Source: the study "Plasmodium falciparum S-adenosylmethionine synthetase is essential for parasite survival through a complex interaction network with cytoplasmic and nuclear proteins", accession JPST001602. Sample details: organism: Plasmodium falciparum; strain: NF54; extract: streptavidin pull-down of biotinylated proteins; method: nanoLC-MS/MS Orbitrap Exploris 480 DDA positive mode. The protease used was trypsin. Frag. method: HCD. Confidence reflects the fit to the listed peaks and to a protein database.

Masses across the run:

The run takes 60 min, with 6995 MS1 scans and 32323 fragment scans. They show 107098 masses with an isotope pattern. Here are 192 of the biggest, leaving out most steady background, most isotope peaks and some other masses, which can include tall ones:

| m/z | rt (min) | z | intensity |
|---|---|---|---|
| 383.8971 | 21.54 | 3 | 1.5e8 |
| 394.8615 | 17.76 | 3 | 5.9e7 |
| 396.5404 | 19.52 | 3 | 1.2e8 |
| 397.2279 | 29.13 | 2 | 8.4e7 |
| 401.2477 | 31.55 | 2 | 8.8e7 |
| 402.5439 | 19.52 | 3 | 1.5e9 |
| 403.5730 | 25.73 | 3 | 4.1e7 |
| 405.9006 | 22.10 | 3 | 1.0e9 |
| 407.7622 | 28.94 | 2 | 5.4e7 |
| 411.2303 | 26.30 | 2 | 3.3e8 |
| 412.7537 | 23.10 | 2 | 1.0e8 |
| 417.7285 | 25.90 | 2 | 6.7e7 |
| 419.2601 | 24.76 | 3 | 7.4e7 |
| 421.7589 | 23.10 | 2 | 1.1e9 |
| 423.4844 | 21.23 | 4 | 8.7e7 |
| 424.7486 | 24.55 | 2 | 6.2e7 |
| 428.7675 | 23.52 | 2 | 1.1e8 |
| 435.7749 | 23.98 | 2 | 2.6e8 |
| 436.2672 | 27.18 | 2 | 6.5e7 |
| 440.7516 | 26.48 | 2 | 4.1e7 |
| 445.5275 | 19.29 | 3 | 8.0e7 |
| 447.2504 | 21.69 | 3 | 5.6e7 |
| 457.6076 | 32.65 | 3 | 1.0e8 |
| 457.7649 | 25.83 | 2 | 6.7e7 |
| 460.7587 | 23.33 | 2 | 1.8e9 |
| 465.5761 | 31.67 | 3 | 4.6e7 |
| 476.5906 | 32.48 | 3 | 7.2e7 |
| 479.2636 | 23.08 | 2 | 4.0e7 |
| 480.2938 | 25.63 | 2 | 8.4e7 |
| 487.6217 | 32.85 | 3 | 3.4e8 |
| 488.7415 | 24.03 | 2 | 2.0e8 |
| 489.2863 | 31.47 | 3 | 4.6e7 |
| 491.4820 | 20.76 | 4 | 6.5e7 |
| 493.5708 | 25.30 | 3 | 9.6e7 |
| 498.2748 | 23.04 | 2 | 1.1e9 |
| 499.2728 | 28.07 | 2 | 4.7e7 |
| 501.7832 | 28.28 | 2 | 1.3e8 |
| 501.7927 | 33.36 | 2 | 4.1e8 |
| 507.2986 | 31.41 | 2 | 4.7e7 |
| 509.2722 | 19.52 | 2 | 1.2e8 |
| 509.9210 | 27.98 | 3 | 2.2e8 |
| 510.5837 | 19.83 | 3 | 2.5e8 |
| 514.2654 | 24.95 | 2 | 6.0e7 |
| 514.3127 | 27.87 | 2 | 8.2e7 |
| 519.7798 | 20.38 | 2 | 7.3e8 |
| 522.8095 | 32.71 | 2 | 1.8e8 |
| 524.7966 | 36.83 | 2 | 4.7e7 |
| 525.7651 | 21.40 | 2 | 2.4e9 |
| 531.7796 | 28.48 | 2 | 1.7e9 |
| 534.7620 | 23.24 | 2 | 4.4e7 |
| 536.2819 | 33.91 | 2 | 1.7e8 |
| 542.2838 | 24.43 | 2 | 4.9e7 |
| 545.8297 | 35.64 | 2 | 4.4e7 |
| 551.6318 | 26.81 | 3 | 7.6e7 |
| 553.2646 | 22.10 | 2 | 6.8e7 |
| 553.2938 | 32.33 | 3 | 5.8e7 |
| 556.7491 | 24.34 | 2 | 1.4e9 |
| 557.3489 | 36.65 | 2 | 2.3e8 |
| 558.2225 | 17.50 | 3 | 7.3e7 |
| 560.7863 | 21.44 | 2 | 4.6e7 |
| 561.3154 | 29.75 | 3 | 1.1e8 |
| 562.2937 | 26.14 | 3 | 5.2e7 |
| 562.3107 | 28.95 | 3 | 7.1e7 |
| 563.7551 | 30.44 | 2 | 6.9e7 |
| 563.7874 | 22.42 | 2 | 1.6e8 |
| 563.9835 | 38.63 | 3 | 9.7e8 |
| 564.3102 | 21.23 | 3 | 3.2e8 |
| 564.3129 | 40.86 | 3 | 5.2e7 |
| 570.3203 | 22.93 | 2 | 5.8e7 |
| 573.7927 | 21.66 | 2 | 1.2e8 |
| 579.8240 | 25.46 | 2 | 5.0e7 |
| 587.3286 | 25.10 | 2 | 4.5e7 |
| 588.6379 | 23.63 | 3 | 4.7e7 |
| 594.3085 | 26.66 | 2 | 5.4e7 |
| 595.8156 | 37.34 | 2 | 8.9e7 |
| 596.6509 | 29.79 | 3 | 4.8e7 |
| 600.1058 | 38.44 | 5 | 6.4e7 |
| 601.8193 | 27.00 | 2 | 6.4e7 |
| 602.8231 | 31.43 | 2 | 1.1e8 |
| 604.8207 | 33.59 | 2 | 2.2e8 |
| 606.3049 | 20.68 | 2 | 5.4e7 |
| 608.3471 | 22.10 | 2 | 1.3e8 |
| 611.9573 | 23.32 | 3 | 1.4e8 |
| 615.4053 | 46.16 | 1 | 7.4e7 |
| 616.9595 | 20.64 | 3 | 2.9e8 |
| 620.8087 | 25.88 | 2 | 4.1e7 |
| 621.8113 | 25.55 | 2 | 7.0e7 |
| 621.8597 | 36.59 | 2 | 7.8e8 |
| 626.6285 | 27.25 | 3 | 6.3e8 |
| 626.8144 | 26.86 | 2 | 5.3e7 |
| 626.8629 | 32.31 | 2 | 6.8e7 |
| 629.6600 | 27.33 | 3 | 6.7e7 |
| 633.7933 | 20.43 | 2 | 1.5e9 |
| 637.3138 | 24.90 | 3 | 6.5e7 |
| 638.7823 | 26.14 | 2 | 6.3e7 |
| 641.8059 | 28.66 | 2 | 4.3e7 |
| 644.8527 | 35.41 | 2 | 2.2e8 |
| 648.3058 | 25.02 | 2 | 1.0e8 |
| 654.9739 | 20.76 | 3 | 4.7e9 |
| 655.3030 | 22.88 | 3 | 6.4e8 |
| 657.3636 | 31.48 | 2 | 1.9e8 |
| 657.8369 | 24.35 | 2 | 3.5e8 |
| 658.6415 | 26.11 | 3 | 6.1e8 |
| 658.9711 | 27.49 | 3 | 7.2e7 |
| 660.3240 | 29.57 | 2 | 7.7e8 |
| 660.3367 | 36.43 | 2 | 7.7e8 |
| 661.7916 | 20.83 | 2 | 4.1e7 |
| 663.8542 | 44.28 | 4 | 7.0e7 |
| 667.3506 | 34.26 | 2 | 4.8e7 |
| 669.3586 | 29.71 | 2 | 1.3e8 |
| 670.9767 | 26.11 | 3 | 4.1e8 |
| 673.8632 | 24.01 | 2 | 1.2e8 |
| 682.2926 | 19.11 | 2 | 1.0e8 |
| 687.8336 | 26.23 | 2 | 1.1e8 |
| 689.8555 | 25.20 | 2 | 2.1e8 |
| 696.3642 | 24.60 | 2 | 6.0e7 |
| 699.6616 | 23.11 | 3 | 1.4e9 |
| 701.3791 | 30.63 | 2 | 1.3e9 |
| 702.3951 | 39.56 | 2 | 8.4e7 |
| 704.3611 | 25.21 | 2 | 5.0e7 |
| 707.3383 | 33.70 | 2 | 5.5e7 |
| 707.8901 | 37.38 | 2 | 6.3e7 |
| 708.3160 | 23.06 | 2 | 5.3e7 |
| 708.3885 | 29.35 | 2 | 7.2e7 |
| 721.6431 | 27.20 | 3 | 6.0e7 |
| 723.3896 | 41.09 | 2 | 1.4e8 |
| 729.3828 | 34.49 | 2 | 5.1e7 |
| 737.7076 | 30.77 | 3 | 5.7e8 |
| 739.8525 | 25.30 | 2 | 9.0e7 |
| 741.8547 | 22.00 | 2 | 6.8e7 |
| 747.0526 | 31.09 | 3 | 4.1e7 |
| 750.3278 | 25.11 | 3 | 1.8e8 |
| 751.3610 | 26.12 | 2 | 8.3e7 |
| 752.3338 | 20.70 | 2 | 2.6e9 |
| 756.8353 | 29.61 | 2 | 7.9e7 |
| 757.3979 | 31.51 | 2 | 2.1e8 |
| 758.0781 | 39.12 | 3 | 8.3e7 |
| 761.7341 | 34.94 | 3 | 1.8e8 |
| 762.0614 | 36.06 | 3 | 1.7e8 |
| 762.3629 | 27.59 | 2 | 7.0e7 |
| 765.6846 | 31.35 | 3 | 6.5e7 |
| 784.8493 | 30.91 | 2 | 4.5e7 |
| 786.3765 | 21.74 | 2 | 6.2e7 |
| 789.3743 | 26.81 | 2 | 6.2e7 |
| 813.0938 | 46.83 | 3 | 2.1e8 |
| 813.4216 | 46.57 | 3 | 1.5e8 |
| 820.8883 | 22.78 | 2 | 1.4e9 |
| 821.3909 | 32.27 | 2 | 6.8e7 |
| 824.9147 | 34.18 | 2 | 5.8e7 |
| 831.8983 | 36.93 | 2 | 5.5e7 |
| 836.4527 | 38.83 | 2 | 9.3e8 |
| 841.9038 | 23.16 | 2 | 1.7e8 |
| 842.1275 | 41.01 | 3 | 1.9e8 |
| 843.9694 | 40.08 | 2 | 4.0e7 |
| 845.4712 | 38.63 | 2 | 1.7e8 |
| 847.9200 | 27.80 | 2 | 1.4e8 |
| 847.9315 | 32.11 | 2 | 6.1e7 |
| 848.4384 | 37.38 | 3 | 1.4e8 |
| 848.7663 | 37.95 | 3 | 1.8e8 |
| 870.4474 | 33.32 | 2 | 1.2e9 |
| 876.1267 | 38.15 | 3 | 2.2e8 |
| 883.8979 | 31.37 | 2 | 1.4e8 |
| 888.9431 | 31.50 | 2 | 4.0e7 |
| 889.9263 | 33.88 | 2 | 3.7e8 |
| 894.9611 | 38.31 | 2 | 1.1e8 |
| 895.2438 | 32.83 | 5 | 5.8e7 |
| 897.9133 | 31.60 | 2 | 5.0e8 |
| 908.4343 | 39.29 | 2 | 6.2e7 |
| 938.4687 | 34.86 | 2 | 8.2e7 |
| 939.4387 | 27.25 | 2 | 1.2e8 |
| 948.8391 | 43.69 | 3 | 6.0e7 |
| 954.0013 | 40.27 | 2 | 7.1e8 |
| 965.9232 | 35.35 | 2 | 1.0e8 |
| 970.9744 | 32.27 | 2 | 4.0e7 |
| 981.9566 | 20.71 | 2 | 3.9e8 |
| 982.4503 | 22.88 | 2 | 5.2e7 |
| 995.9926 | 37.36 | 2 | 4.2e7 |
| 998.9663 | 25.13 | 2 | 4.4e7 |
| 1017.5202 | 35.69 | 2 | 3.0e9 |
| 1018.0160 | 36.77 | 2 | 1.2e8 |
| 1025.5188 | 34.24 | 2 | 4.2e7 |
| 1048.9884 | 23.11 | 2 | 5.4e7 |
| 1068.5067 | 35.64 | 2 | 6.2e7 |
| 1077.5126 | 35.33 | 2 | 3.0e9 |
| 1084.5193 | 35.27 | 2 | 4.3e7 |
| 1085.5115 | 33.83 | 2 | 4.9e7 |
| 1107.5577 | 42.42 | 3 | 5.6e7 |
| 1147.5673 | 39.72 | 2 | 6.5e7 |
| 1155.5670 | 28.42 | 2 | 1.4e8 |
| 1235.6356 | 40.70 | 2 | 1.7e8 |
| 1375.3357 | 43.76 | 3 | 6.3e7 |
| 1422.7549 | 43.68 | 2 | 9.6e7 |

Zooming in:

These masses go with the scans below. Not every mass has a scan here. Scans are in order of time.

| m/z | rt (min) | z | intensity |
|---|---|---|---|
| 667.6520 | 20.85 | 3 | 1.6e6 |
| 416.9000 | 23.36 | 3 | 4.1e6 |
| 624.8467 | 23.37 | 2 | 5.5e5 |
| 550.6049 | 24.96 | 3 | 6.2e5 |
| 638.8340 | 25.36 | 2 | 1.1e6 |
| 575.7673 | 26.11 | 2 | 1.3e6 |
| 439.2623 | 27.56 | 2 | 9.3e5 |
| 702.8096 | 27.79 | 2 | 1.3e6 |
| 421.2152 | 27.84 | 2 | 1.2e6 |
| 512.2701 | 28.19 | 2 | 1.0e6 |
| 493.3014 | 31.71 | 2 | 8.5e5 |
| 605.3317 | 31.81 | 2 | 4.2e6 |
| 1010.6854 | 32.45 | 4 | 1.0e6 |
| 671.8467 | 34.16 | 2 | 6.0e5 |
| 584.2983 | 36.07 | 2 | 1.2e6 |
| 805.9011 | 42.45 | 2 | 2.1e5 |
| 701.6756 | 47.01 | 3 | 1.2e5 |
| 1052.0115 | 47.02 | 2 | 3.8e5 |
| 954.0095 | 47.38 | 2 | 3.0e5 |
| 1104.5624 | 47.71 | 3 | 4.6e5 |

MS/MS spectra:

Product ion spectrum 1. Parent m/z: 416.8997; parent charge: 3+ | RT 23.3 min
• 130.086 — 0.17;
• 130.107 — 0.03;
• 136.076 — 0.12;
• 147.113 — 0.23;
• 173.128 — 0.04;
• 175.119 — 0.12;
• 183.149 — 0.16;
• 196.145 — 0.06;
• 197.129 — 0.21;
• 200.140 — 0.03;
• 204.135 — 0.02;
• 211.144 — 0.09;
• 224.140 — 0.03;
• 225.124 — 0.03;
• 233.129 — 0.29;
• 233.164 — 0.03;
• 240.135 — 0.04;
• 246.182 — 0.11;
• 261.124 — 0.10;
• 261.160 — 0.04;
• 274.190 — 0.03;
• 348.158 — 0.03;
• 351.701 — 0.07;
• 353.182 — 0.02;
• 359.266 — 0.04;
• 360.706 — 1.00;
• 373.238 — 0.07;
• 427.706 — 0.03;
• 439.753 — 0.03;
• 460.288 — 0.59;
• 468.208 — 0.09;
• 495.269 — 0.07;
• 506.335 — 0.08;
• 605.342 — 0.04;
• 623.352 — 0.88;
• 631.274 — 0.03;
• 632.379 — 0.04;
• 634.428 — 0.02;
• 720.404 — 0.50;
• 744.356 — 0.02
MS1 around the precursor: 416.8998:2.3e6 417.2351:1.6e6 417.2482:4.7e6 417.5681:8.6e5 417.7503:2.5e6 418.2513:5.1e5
Call: QLEDEKFIVK
Posterior probability: 0.99
Fragment matches:
  147.113 y1
  130.086 y1-NH3
  246.182 y2
  468.208 b4-H2O
  506.335 y4
  373.238 y6-H2O++
  495.269 y8-H2O++
  359.266 y3
  225.124 b2-NH3
  224.140 b2-H2O
  439.753 y7++
  634.428 y5
  353.182 b3-H2O

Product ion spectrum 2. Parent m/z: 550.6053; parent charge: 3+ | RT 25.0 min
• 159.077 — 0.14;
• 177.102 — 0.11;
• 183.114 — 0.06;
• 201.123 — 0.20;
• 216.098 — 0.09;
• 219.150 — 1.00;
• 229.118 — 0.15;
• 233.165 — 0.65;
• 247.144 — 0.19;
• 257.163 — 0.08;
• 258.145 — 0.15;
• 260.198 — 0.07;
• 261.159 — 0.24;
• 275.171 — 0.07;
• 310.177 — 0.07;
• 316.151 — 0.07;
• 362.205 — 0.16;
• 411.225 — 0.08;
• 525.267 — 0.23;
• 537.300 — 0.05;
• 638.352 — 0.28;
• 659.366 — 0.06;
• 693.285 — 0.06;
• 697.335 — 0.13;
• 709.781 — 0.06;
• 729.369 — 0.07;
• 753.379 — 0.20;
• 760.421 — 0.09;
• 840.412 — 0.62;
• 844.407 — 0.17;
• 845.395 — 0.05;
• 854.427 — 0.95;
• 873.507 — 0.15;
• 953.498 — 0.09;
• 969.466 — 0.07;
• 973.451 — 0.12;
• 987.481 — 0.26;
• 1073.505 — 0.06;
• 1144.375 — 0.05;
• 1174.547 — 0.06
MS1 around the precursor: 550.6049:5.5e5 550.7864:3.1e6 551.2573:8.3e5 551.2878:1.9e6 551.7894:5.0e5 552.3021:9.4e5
Call: SAGFLTTDQMNSHIK
Posterior probability: 0.90
Fragment matches:
  840.412 y7-NH3
  159.077 b2
  216.098 b3
  260.198 y2
  729.369 y6
  1174.547 y10
  1073.505 y9

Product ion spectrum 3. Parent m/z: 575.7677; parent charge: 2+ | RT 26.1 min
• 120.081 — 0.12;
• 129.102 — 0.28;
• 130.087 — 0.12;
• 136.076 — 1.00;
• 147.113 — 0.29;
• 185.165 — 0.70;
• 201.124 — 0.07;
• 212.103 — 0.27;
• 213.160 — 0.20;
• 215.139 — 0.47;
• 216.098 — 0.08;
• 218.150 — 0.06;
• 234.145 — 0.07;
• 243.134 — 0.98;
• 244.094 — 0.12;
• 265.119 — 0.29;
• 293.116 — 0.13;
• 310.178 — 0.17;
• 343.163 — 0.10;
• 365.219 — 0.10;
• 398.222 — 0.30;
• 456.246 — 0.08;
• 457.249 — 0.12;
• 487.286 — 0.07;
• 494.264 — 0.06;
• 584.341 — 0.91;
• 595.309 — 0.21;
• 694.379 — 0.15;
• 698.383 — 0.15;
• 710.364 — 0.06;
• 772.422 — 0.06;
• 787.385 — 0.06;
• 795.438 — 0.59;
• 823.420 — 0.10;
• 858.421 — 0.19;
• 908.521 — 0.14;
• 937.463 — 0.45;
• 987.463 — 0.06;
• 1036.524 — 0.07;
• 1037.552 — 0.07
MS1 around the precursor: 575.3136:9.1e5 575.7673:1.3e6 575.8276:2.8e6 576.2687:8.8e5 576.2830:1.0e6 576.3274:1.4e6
Call: YEAC[+57.0215]GIFYK
Posterior probability: 0.99
Fragment matches:
  136.076 immonium Y
  265.119 a2
  147.113 y1
  129.102 y1-H2O
  858.421 y7
  310.178 y2
  293.116 b2
  130.087 y1-NH3
  120.081 immonium F
  457.249 y3
  987.463 y8
  787.385 y6
Apparently also in the isolation window: IELPNPPTAAK (2+), giving y2 218.150, b2 243.134, y6 584.341, y7 698.383, y8 795.438, y9 908.521

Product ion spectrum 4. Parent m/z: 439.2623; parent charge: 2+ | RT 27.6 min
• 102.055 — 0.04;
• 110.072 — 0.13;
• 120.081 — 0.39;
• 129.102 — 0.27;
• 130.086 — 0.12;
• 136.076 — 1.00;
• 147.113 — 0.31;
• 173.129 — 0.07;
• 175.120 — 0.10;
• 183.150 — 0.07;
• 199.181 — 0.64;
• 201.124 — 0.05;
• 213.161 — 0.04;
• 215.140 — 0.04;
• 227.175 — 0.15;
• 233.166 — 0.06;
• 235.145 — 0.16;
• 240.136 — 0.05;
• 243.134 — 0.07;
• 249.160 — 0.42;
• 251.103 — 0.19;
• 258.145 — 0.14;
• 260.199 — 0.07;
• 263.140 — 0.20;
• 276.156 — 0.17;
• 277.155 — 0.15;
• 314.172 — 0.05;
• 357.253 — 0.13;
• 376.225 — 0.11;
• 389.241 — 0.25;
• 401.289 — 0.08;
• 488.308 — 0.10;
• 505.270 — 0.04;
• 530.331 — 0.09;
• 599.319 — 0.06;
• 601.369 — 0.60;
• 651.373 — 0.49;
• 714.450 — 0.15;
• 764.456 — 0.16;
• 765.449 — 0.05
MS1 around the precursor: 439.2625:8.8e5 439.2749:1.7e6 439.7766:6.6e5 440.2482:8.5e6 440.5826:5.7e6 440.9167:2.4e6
Call: YLAEIIR
Posterior probability: 0.90
Fragment matches:
  136.076 immonium Y
  601.369 y5
  249.160 a2
  277.155 b2
  714.450 y6
  175.120 y1
  530.331 y4
  401.289 y3
  314.172 LAE internal
  102.055 immonium E

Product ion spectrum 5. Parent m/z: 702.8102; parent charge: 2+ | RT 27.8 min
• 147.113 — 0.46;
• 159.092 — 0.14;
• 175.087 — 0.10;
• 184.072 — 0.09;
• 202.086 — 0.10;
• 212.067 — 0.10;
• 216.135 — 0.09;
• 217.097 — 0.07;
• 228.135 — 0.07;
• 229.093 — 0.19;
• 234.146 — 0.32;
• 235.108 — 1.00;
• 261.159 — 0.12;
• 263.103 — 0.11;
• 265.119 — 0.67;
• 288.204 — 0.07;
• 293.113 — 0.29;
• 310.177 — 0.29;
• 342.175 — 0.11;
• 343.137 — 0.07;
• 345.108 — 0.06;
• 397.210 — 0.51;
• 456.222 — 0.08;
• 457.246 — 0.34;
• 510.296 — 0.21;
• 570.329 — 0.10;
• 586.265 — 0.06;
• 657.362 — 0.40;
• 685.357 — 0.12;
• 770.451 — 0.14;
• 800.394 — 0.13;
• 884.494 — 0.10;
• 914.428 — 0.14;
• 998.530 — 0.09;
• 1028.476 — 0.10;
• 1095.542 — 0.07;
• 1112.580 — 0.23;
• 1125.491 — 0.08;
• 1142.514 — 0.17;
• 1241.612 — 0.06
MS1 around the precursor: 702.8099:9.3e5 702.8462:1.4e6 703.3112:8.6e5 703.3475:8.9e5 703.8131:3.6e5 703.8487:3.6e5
Call: DFNNNDDIFYK
Posterior probability: 0.99
Fragment matches:
  235.108 a2
  147.113 y1
  457.246 y3
  310.177 y2
  1142.514 y9
  914.428 y7
  685.357 y5
  263.103 b2
  570.329 y4
  1028.476 y8
  1125.491 y9-NH3
  343.137 NNN internal
  345.108 NDD internal
Apparently also in the isolation window: YENNNIFIYSK (2+), giving y2 234.146, b2 293.113, y3 397.210, y4 510.296, y5 657.362, y6 770.451, y7 884.494, y8 998.530, y9 1112.580, y10 1241.612

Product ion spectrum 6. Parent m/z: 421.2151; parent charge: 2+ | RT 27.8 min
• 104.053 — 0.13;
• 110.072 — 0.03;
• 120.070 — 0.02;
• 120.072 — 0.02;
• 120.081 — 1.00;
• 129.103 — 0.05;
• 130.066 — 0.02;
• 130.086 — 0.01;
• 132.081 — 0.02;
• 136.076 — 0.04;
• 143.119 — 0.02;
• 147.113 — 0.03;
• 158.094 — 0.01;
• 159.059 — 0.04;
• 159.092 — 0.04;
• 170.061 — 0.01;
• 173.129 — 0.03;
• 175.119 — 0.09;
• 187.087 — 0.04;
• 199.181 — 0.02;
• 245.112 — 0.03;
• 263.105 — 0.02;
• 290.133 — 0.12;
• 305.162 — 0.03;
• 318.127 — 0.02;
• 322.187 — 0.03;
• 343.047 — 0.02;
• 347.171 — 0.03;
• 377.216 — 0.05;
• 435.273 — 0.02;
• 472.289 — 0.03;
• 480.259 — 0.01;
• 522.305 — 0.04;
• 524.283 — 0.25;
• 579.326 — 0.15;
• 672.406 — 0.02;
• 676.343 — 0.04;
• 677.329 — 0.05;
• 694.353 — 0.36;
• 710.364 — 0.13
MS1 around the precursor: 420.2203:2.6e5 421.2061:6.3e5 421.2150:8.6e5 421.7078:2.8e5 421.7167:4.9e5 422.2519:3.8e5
Call: FSDGLFR
Posterior probability: 0.45
Competing matches: FDSGLFR, 0.10
The peaks leave doubt about the order of one residue pair.
Fragment matches (first sequence):
  120.081 immonium F
  694.353 y6
  175.119 y1
  677.329 y6-NH3
  676.343 y6-H2O
  322.187 y2
  305.162 y2-NH3
  435.273 y3
  158.094 y1-NH3

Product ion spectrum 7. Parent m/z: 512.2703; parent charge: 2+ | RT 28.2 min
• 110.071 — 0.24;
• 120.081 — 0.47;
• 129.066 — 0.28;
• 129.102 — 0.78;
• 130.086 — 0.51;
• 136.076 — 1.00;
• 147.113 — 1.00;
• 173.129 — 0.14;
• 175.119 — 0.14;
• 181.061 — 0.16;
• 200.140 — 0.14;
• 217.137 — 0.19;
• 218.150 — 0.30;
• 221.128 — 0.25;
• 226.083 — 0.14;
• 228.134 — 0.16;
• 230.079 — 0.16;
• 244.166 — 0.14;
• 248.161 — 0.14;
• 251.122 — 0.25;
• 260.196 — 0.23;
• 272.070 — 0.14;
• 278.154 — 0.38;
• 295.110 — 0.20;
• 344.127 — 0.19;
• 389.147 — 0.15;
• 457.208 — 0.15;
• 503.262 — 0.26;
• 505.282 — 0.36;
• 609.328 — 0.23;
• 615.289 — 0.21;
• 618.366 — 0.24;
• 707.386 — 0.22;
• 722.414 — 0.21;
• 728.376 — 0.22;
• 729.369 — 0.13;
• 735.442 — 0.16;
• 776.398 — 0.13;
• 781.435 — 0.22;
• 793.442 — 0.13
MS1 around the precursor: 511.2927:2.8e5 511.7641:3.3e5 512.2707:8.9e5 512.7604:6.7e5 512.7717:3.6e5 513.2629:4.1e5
Call: QNYLNLMK
Posterior probability: 0.99
Fragment matches:
  136.076 immonium Y
  147.113 y1
  129.102 y1-H2O
  130.086 y1-NH3
  278.154 y2
  505.282 y4
  503.262 precursor-H2O++
  618.366 y5
  781.435 y6
  728.376 b6-H2O
  615.289 b5-H2O
  228.134 LN internal
  389.147 b3-NH3
  200.140 LN-CO internal
  226.083 b2-NH3

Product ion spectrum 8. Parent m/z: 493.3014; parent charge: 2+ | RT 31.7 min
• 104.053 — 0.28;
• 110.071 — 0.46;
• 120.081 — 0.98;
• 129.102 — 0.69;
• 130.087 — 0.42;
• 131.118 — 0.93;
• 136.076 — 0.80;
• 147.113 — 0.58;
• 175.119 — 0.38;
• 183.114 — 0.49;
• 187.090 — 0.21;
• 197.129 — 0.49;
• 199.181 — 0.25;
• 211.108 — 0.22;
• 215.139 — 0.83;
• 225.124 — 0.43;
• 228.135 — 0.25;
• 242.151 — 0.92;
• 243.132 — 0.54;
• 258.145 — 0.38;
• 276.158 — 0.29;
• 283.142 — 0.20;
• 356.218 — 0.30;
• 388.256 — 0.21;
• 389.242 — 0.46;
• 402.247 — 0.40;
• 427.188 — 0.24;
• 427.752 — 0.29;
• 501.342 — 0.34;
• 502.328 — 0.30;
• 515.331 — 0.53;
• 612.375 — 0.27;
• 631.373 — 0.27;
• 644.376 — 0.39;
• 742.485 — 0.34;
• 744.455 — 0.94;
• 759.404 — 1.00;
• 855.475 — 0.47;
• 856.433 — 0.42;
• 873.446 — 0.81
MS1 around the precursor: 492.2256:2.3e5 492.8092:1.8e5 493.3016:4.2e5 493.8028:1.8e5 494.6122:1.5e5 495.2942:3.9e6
Call: LQLEILEK
Posterior probability: 0.99
Fragment matches:
  744.455 y6
  242.151 b2
  129.102 y1-H2O
  147.113 y1
  389.242 y3
  225.124 b2-NH3
  130.087 y1-NH3
  258.145 y2-H2O
  356.218 LEI internal
  502.328 y4
  276.158 y2
  427.752 y7-H2O++
  631.373 y5

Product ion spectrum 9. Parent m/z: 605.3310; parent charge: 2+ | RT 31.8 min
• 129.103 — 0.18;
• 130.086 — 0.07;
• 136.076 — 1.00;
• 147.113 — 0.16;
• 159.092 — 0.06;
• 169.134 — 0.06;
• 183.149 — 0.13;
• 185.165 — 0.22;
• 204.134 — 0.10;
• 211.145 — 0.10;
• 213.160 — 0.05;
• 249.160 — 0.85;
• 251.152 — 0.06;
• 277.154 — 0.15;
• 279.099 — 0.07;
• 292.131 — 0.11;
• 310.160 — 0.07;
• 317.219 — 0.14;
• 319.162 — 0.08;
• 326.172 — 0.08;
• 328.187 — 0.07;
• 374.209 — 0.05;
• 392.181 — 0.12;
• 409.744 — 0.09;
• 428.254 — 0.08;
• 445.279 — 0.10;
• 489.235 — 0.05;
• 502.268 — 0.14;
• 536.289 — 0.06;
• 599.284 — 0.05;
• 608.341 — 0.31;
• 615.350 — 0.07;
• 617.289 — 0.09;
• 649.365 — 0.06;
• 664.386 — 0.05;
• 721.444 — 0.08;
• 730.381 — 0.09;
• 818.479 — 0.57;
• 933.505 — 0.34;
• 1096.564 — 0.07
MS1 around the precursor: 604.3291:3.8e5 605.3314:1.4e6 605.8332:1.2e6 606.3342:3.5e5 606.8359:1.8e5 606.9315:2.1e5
Call: LYDPIYQLGK
Posterior probability: 0.99
Fragment matches:
  136.076 immonium Y
  249.160 a2
  818.479 y7
  933.505 y8
  608.341 y5
  129.103 y1-H2O
  147.113 y1
  277.154 b2
  502.268 PIYQ internal
  317.219 y3
  183.149 PI-CO internal
  392.181 b3
  292.131 YQ internal
  211.145 PI internal
  204.134 y2
  445.279 y4
  409.744 y7++
  326.172 DPI internal
  428.254 y4-NH3
  1096.564 y9
  615.350 PIYQL internal
  130.086 y1-NH3
  279.099 YD internal
  374.209 PIY internal
  489.235 b4

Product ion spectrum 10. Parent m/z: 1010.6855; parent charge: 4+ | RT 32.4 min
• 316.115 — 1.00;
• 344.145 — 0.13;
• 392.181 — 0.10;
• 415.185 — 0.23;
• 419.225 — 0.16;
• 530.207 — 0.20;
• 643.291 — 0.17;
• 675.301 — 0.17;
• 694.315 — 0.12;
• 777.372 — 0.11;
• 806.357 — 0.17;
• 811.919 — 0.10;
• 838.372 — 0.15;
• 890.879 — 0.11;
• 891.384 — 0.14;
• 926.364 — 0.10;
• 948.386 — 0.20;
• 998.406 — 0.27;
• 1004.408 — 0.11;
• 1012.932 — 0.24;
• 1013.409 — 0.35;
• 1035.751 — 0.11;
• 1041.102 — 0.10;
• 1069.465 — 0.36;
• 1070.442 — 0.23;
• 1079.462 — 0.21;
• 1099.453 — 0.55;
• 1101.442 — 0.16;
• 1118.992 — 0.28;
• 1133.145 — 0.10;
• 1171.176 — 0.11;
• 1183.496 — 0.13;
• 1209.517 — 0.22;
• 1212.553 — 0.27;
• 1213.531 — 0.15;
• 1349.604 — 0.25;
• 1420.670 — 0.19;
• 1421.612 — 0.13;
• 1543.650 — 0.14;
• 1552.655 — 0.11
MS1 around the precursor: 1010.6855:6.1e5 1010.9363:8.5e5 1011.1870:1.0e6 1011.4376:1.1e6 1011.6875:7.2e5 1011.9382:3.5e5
Call: DAEVDLYISGHDNNMEVIEDNDMAHITC[+57.0215]GSGSMSQGK
Posterior probability: 0.99
Fragment matches:
  316.115 b3
  1099.453 y11
  1069.465 y20++
  1118.992 y21++
  998.406 y10
  1212.553 y12
  1349.604 y13
  415.185 b4
  948.386 y18++
  530.207 b5
  806.357 b7
  675.301 y13++
  643.291 b6
  419.225 y4
  838.372 y9
  1543.650 b14
  891.384 y17++ iso1
  1183.496 y22++
  344.145 EVD internal
  694.315 y7
  1552.655 y29-NH3++
  1004.408 y19-NH3++
  890.879 y17++
  1133.145 y31+++
  1041.102 y29+++
  392.181 DLY internal

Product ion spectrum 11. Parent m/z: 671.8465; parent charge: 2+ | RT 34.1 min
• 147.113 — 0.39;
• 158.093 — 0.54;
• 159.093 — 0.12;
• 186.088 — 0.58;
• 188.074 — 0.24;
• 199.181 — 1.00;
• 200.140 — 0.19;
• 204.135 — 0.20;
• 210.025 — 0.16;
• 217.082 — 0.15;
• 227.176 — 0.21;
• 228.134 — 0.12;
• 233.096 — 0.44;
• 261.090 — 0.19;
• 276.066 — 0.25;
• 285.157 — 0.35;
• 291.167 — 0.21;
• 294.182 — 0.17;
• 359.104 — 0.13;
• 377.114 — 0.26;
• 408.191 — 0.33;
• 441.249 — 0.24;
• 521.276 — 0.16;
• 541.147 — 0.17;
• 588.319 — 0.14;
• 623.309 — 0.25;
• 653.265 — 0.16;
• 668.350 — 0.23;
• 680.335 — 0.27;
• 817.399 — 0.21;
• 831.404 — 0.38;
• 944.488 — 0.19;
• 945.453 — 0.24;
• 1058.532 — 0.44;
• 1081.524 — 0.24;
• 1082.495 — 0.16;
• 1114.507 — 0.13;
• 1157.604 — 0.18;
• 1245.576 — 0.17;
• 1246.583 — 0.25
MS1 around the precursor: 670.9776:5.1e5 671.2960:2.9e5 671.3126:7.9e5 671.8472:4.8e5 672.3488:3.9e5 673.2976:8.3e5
Call: NAVNLYFLC[+57.0215]TK
Posterior probability: 0.99
Fragment matches:
  186.088 b2
  158.093 a2
  1058.532 y8
  147.113 y1
  831.404 y6
  285.157 b3
  408.191 y3
  668.350 y5
  944.488 y7
  1157.604 y9
  521.276 y4
Apparently also in the isolation window: IIC[+57.0215]DTYGGWGAHGGGAFSGK (3+), giving y2 204.135, b2 227.176, y3 291.167, y8 680.335, y9 817.399, y11 945.453, y14 1245.576

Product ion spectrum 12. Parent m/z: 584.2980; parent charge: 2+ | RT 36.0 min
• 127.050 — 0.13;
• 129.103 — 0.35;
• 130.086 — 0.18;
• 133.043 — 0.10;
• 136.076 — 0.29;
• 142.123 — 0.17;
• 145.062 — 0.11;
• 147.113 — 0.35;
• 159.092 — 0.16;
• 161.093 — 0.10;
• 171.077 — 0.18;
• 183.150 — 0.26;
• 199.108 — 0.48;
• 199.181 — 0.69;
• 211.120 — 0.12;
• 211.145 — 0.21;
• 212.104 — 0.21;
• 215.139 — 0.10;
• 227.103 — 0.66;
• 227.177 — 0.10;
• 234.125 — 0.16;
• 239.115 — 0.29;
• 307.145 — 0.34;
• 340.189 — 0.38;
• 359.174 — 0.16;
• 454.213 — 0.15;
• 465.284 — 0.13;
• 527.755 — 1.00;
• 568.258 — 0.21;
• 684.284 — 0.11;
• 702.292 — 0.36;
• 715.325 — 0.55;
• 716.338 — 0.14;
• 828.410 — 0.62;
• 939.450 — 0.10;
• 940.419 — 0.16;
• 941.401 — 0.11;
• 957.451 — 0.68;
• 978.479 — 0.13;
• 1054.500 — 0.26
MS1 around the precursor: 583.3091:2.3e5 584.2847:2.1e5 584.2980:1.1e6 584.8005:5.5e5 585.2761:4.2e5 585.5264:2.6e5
Call: LPELFNFC[+57.0215]K
Posterior probability: 0.99
Fragment matches:
  527.755 y8++
  957.451 y7
  227.103 PE internal
  828.410 y6
  715.325 y5
  199.108 PE-CO internal
  340.189 b3
  147.113 y1
  129.103 y1-H2O
  307.145 y2
  1054.500 y8
  183.150 a2
  568.258 y4
  211.145 b2
  130.086 y1-NH3
  940.419 y7-NH3
  454.213 y3
  133.043 immonium C(cam)
  939.450 y7-H2O

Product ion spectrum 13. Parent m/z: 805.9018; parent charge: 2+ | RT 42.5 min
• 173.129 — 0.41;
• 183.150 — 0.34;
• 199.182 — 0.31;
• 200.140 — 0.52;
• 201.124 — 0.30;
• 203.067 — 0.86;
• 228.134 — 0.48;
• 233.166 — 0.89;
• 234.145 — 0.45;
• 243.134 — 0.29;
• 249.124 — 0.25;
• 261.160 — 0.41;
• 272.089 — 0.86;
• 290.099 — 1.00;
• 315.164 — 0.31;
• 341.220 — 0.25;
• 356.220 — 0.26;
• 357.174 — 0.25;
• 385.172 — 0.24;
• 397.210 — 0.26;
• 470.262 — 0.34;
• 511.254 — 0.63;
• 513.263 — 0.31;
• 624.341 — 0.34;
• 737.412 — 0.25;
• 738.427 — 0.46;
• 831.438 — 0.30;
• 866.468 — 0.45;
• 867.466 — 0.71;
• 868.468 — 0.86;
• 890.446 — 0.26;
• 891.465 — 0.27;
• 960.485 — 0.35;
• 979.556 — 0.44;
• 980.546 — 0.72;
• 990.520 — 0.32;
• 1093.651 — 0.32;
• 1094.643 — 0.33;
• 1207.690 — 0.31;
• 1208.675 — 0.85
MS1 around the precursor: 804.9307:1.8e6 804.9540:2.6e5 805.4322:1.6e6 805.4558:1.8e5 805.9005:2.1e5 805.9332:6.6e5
Call: LFENFEYNFFIK
Posterior probability: 0.90
Fragment matches:
  233.166 a2
  261.160 b2
  960.485 y7
  831.438 y6

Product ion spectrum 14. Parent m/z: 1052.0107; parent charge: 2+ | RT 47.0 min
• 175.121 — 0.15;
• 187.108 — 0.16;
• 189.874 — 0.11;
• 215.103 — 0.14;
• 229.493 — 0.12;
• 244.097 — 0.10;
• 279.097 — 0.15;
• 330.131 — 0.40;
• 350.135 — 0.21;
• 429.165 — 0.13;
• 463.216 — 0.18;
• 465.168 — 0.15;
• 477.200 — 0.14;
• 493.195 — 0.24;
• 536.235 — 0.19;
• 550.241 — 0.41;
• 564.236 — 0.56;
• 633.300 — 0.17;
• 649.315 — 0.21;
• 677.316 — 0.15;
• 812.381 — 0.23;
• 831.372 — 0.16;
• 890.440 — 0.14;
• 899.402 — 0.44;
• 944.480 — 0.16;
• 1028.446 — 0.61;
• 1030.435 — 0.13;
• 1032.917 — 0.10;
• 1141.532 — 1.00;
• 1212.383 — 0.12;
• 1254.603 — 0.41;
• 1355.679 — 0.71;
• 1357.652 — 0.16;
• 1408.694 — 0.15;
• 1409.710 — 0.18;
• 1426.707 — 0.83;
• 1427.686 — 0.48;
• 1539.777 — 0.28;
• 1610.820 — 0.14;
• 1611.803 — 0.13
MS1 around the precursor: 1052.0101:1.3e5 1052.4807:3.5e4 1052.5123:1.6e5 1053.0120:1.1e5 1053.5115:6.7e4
Call: DVDYAIATLLESYVSC[+57.0215]QR
Posterior probability: 0.99
Fragment matches:
  1141.532 y9
  1426.707 y12
  1355.679 y11
  1028.446 y8
  564.236 b5
  899.402 y7
  1254.603 y10
  550.241 y4
  330.131 b3
  1539.777 y13
  493.195 b4
  812.381 y6
  350.135 DYA internal
  649.315 y5
  536.235 a5
  463.216 y3
  187.108 a2
  831.372 b8-H2O
  944.480 b9-H2O
  279.097 DY internal
  1408.694 y12-H2O
  677.316 b6
  175.121 y1
  1610.820 y14
  215.103 b2

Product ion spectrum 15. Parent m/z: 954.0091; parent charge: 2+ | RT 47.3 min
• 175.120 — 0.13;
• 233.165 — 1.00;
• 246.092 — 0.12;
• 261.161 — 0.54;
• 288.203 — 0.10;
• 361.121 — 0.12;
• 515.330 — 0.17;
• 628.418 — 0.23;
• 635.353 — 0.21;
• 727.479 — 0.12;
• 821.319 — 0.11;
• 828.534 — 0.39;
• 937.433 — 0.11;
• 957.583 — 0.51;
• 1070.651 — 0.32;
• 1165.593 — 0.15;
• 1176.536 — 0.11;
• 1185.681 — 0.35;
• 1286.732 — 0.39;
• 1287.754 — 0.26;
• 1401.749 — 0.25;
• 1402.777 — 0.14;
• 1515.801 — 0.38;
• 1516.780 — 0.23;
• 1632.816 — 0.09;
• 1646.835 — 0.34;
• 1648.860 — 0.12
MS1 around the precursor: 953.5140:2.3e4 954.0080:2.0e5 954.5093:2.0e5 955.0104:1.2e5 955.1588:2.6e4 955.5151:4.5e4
Call: FIMNDTDLETVLNIIR
Posterior probability: 0.90
Fragment matches:
  233.165 a2
  261.161 b2
  957.583 y8
  828.534 y7
  1286.732 y11
  1515.801 y13
  1185.681 y10
  1646.835 y14
  1070.651 y9
  1401.749 y12
  628.418 y5
  635.353 y11-NH3++
  515.330 y4
  175.120 y1
  246.092 MN internal
  727.479 y6
  361.121 MND internal
  288.203 y2

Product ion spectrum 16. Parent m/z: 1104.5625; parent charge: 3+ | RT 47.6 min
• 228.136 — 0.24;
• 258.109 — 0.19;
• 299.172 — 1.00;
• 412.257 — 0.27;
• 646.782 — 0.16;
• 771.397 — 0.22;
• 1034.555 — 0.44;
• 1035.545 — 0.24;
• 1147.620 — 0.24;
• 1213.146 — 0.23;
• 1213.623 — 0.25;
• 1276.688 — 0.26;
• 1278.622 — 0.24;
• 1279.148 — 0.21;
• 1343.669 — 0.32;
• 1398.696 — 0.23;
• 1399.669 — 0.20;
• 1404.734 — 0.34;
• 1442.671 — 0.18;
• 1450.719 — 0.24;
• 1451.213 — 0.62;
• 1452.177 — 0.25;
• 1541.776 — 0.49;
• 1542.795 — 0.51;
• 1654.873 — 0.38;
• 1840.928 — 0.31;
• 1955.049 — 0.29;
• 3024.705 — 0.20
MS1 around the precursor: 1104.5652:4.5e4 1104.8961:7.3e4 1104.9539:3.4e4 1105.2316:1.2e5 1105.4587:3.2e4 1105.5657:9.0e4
Call: AINLSQEMDNELLWLHEQITTTEINISR
Posterior probability: 0.90
Fragment matches:
  299.172 b3
  1451.213 y24++ iso1
  1541.776 y13
  1034.555 y9
  1654.873 y14
  1404.734 y12
  1840.928 y15
  412.257 b4
  1450.719 y24++
  228.136 IN internal
  1278.622 y21++
  1147.620 y10
  1398.696 y23-NH3++
  771.397 y13++
  258.109 QE internal

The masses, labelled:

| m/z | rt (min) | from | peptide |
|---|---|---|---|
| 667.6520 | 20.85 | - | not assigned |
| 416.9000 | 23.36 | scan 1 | QLEDEKFIVK |
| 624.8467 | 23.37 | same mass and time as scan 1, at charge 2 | QLEDEKFIVK |
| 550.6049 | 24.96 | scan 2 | SAGFLTTDQMNSHIK |
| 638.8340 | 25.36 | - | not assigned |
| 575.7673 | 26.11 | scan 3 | YEAC[+57.0215]GIFYK |
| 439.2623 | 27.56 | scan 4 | YLAEIIR |
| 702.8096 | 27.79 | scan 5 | DFNNNDDIFYK |
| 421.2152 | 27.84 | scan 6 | FSDGLFR (only a guess) |
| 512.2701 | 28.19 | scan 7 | QNYLNLMK |
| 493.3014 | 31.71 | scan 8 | LQLEILEK |
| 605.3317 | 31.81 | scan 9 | LYDPIYQLGK |
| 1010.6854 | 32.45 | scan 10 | DAEVDLYISGHDNNMEVIEDNDMAHITC[+57.0215]GSGSMSQGK |
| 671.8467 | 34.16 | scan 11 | NAVNLYFLC[+57.0215]TK |
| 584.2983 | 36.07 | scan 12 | LPELFNFC[+57.0215]K |
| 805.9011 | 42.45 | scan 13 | LFENFEYNFFIK |
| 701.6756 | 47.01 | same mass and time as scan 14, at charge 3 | DVDYAIATLLESYVSC[+57.0215]QR |
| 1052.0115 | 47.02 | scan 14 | DVDYAIATLLESYVSC[+57.0215]QR |
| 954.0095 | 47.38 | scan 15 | FIMNDTDLETVLNIIR |
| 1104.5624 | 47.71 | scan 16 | AINLSQEMDNELLWLHEQITTTEINISR |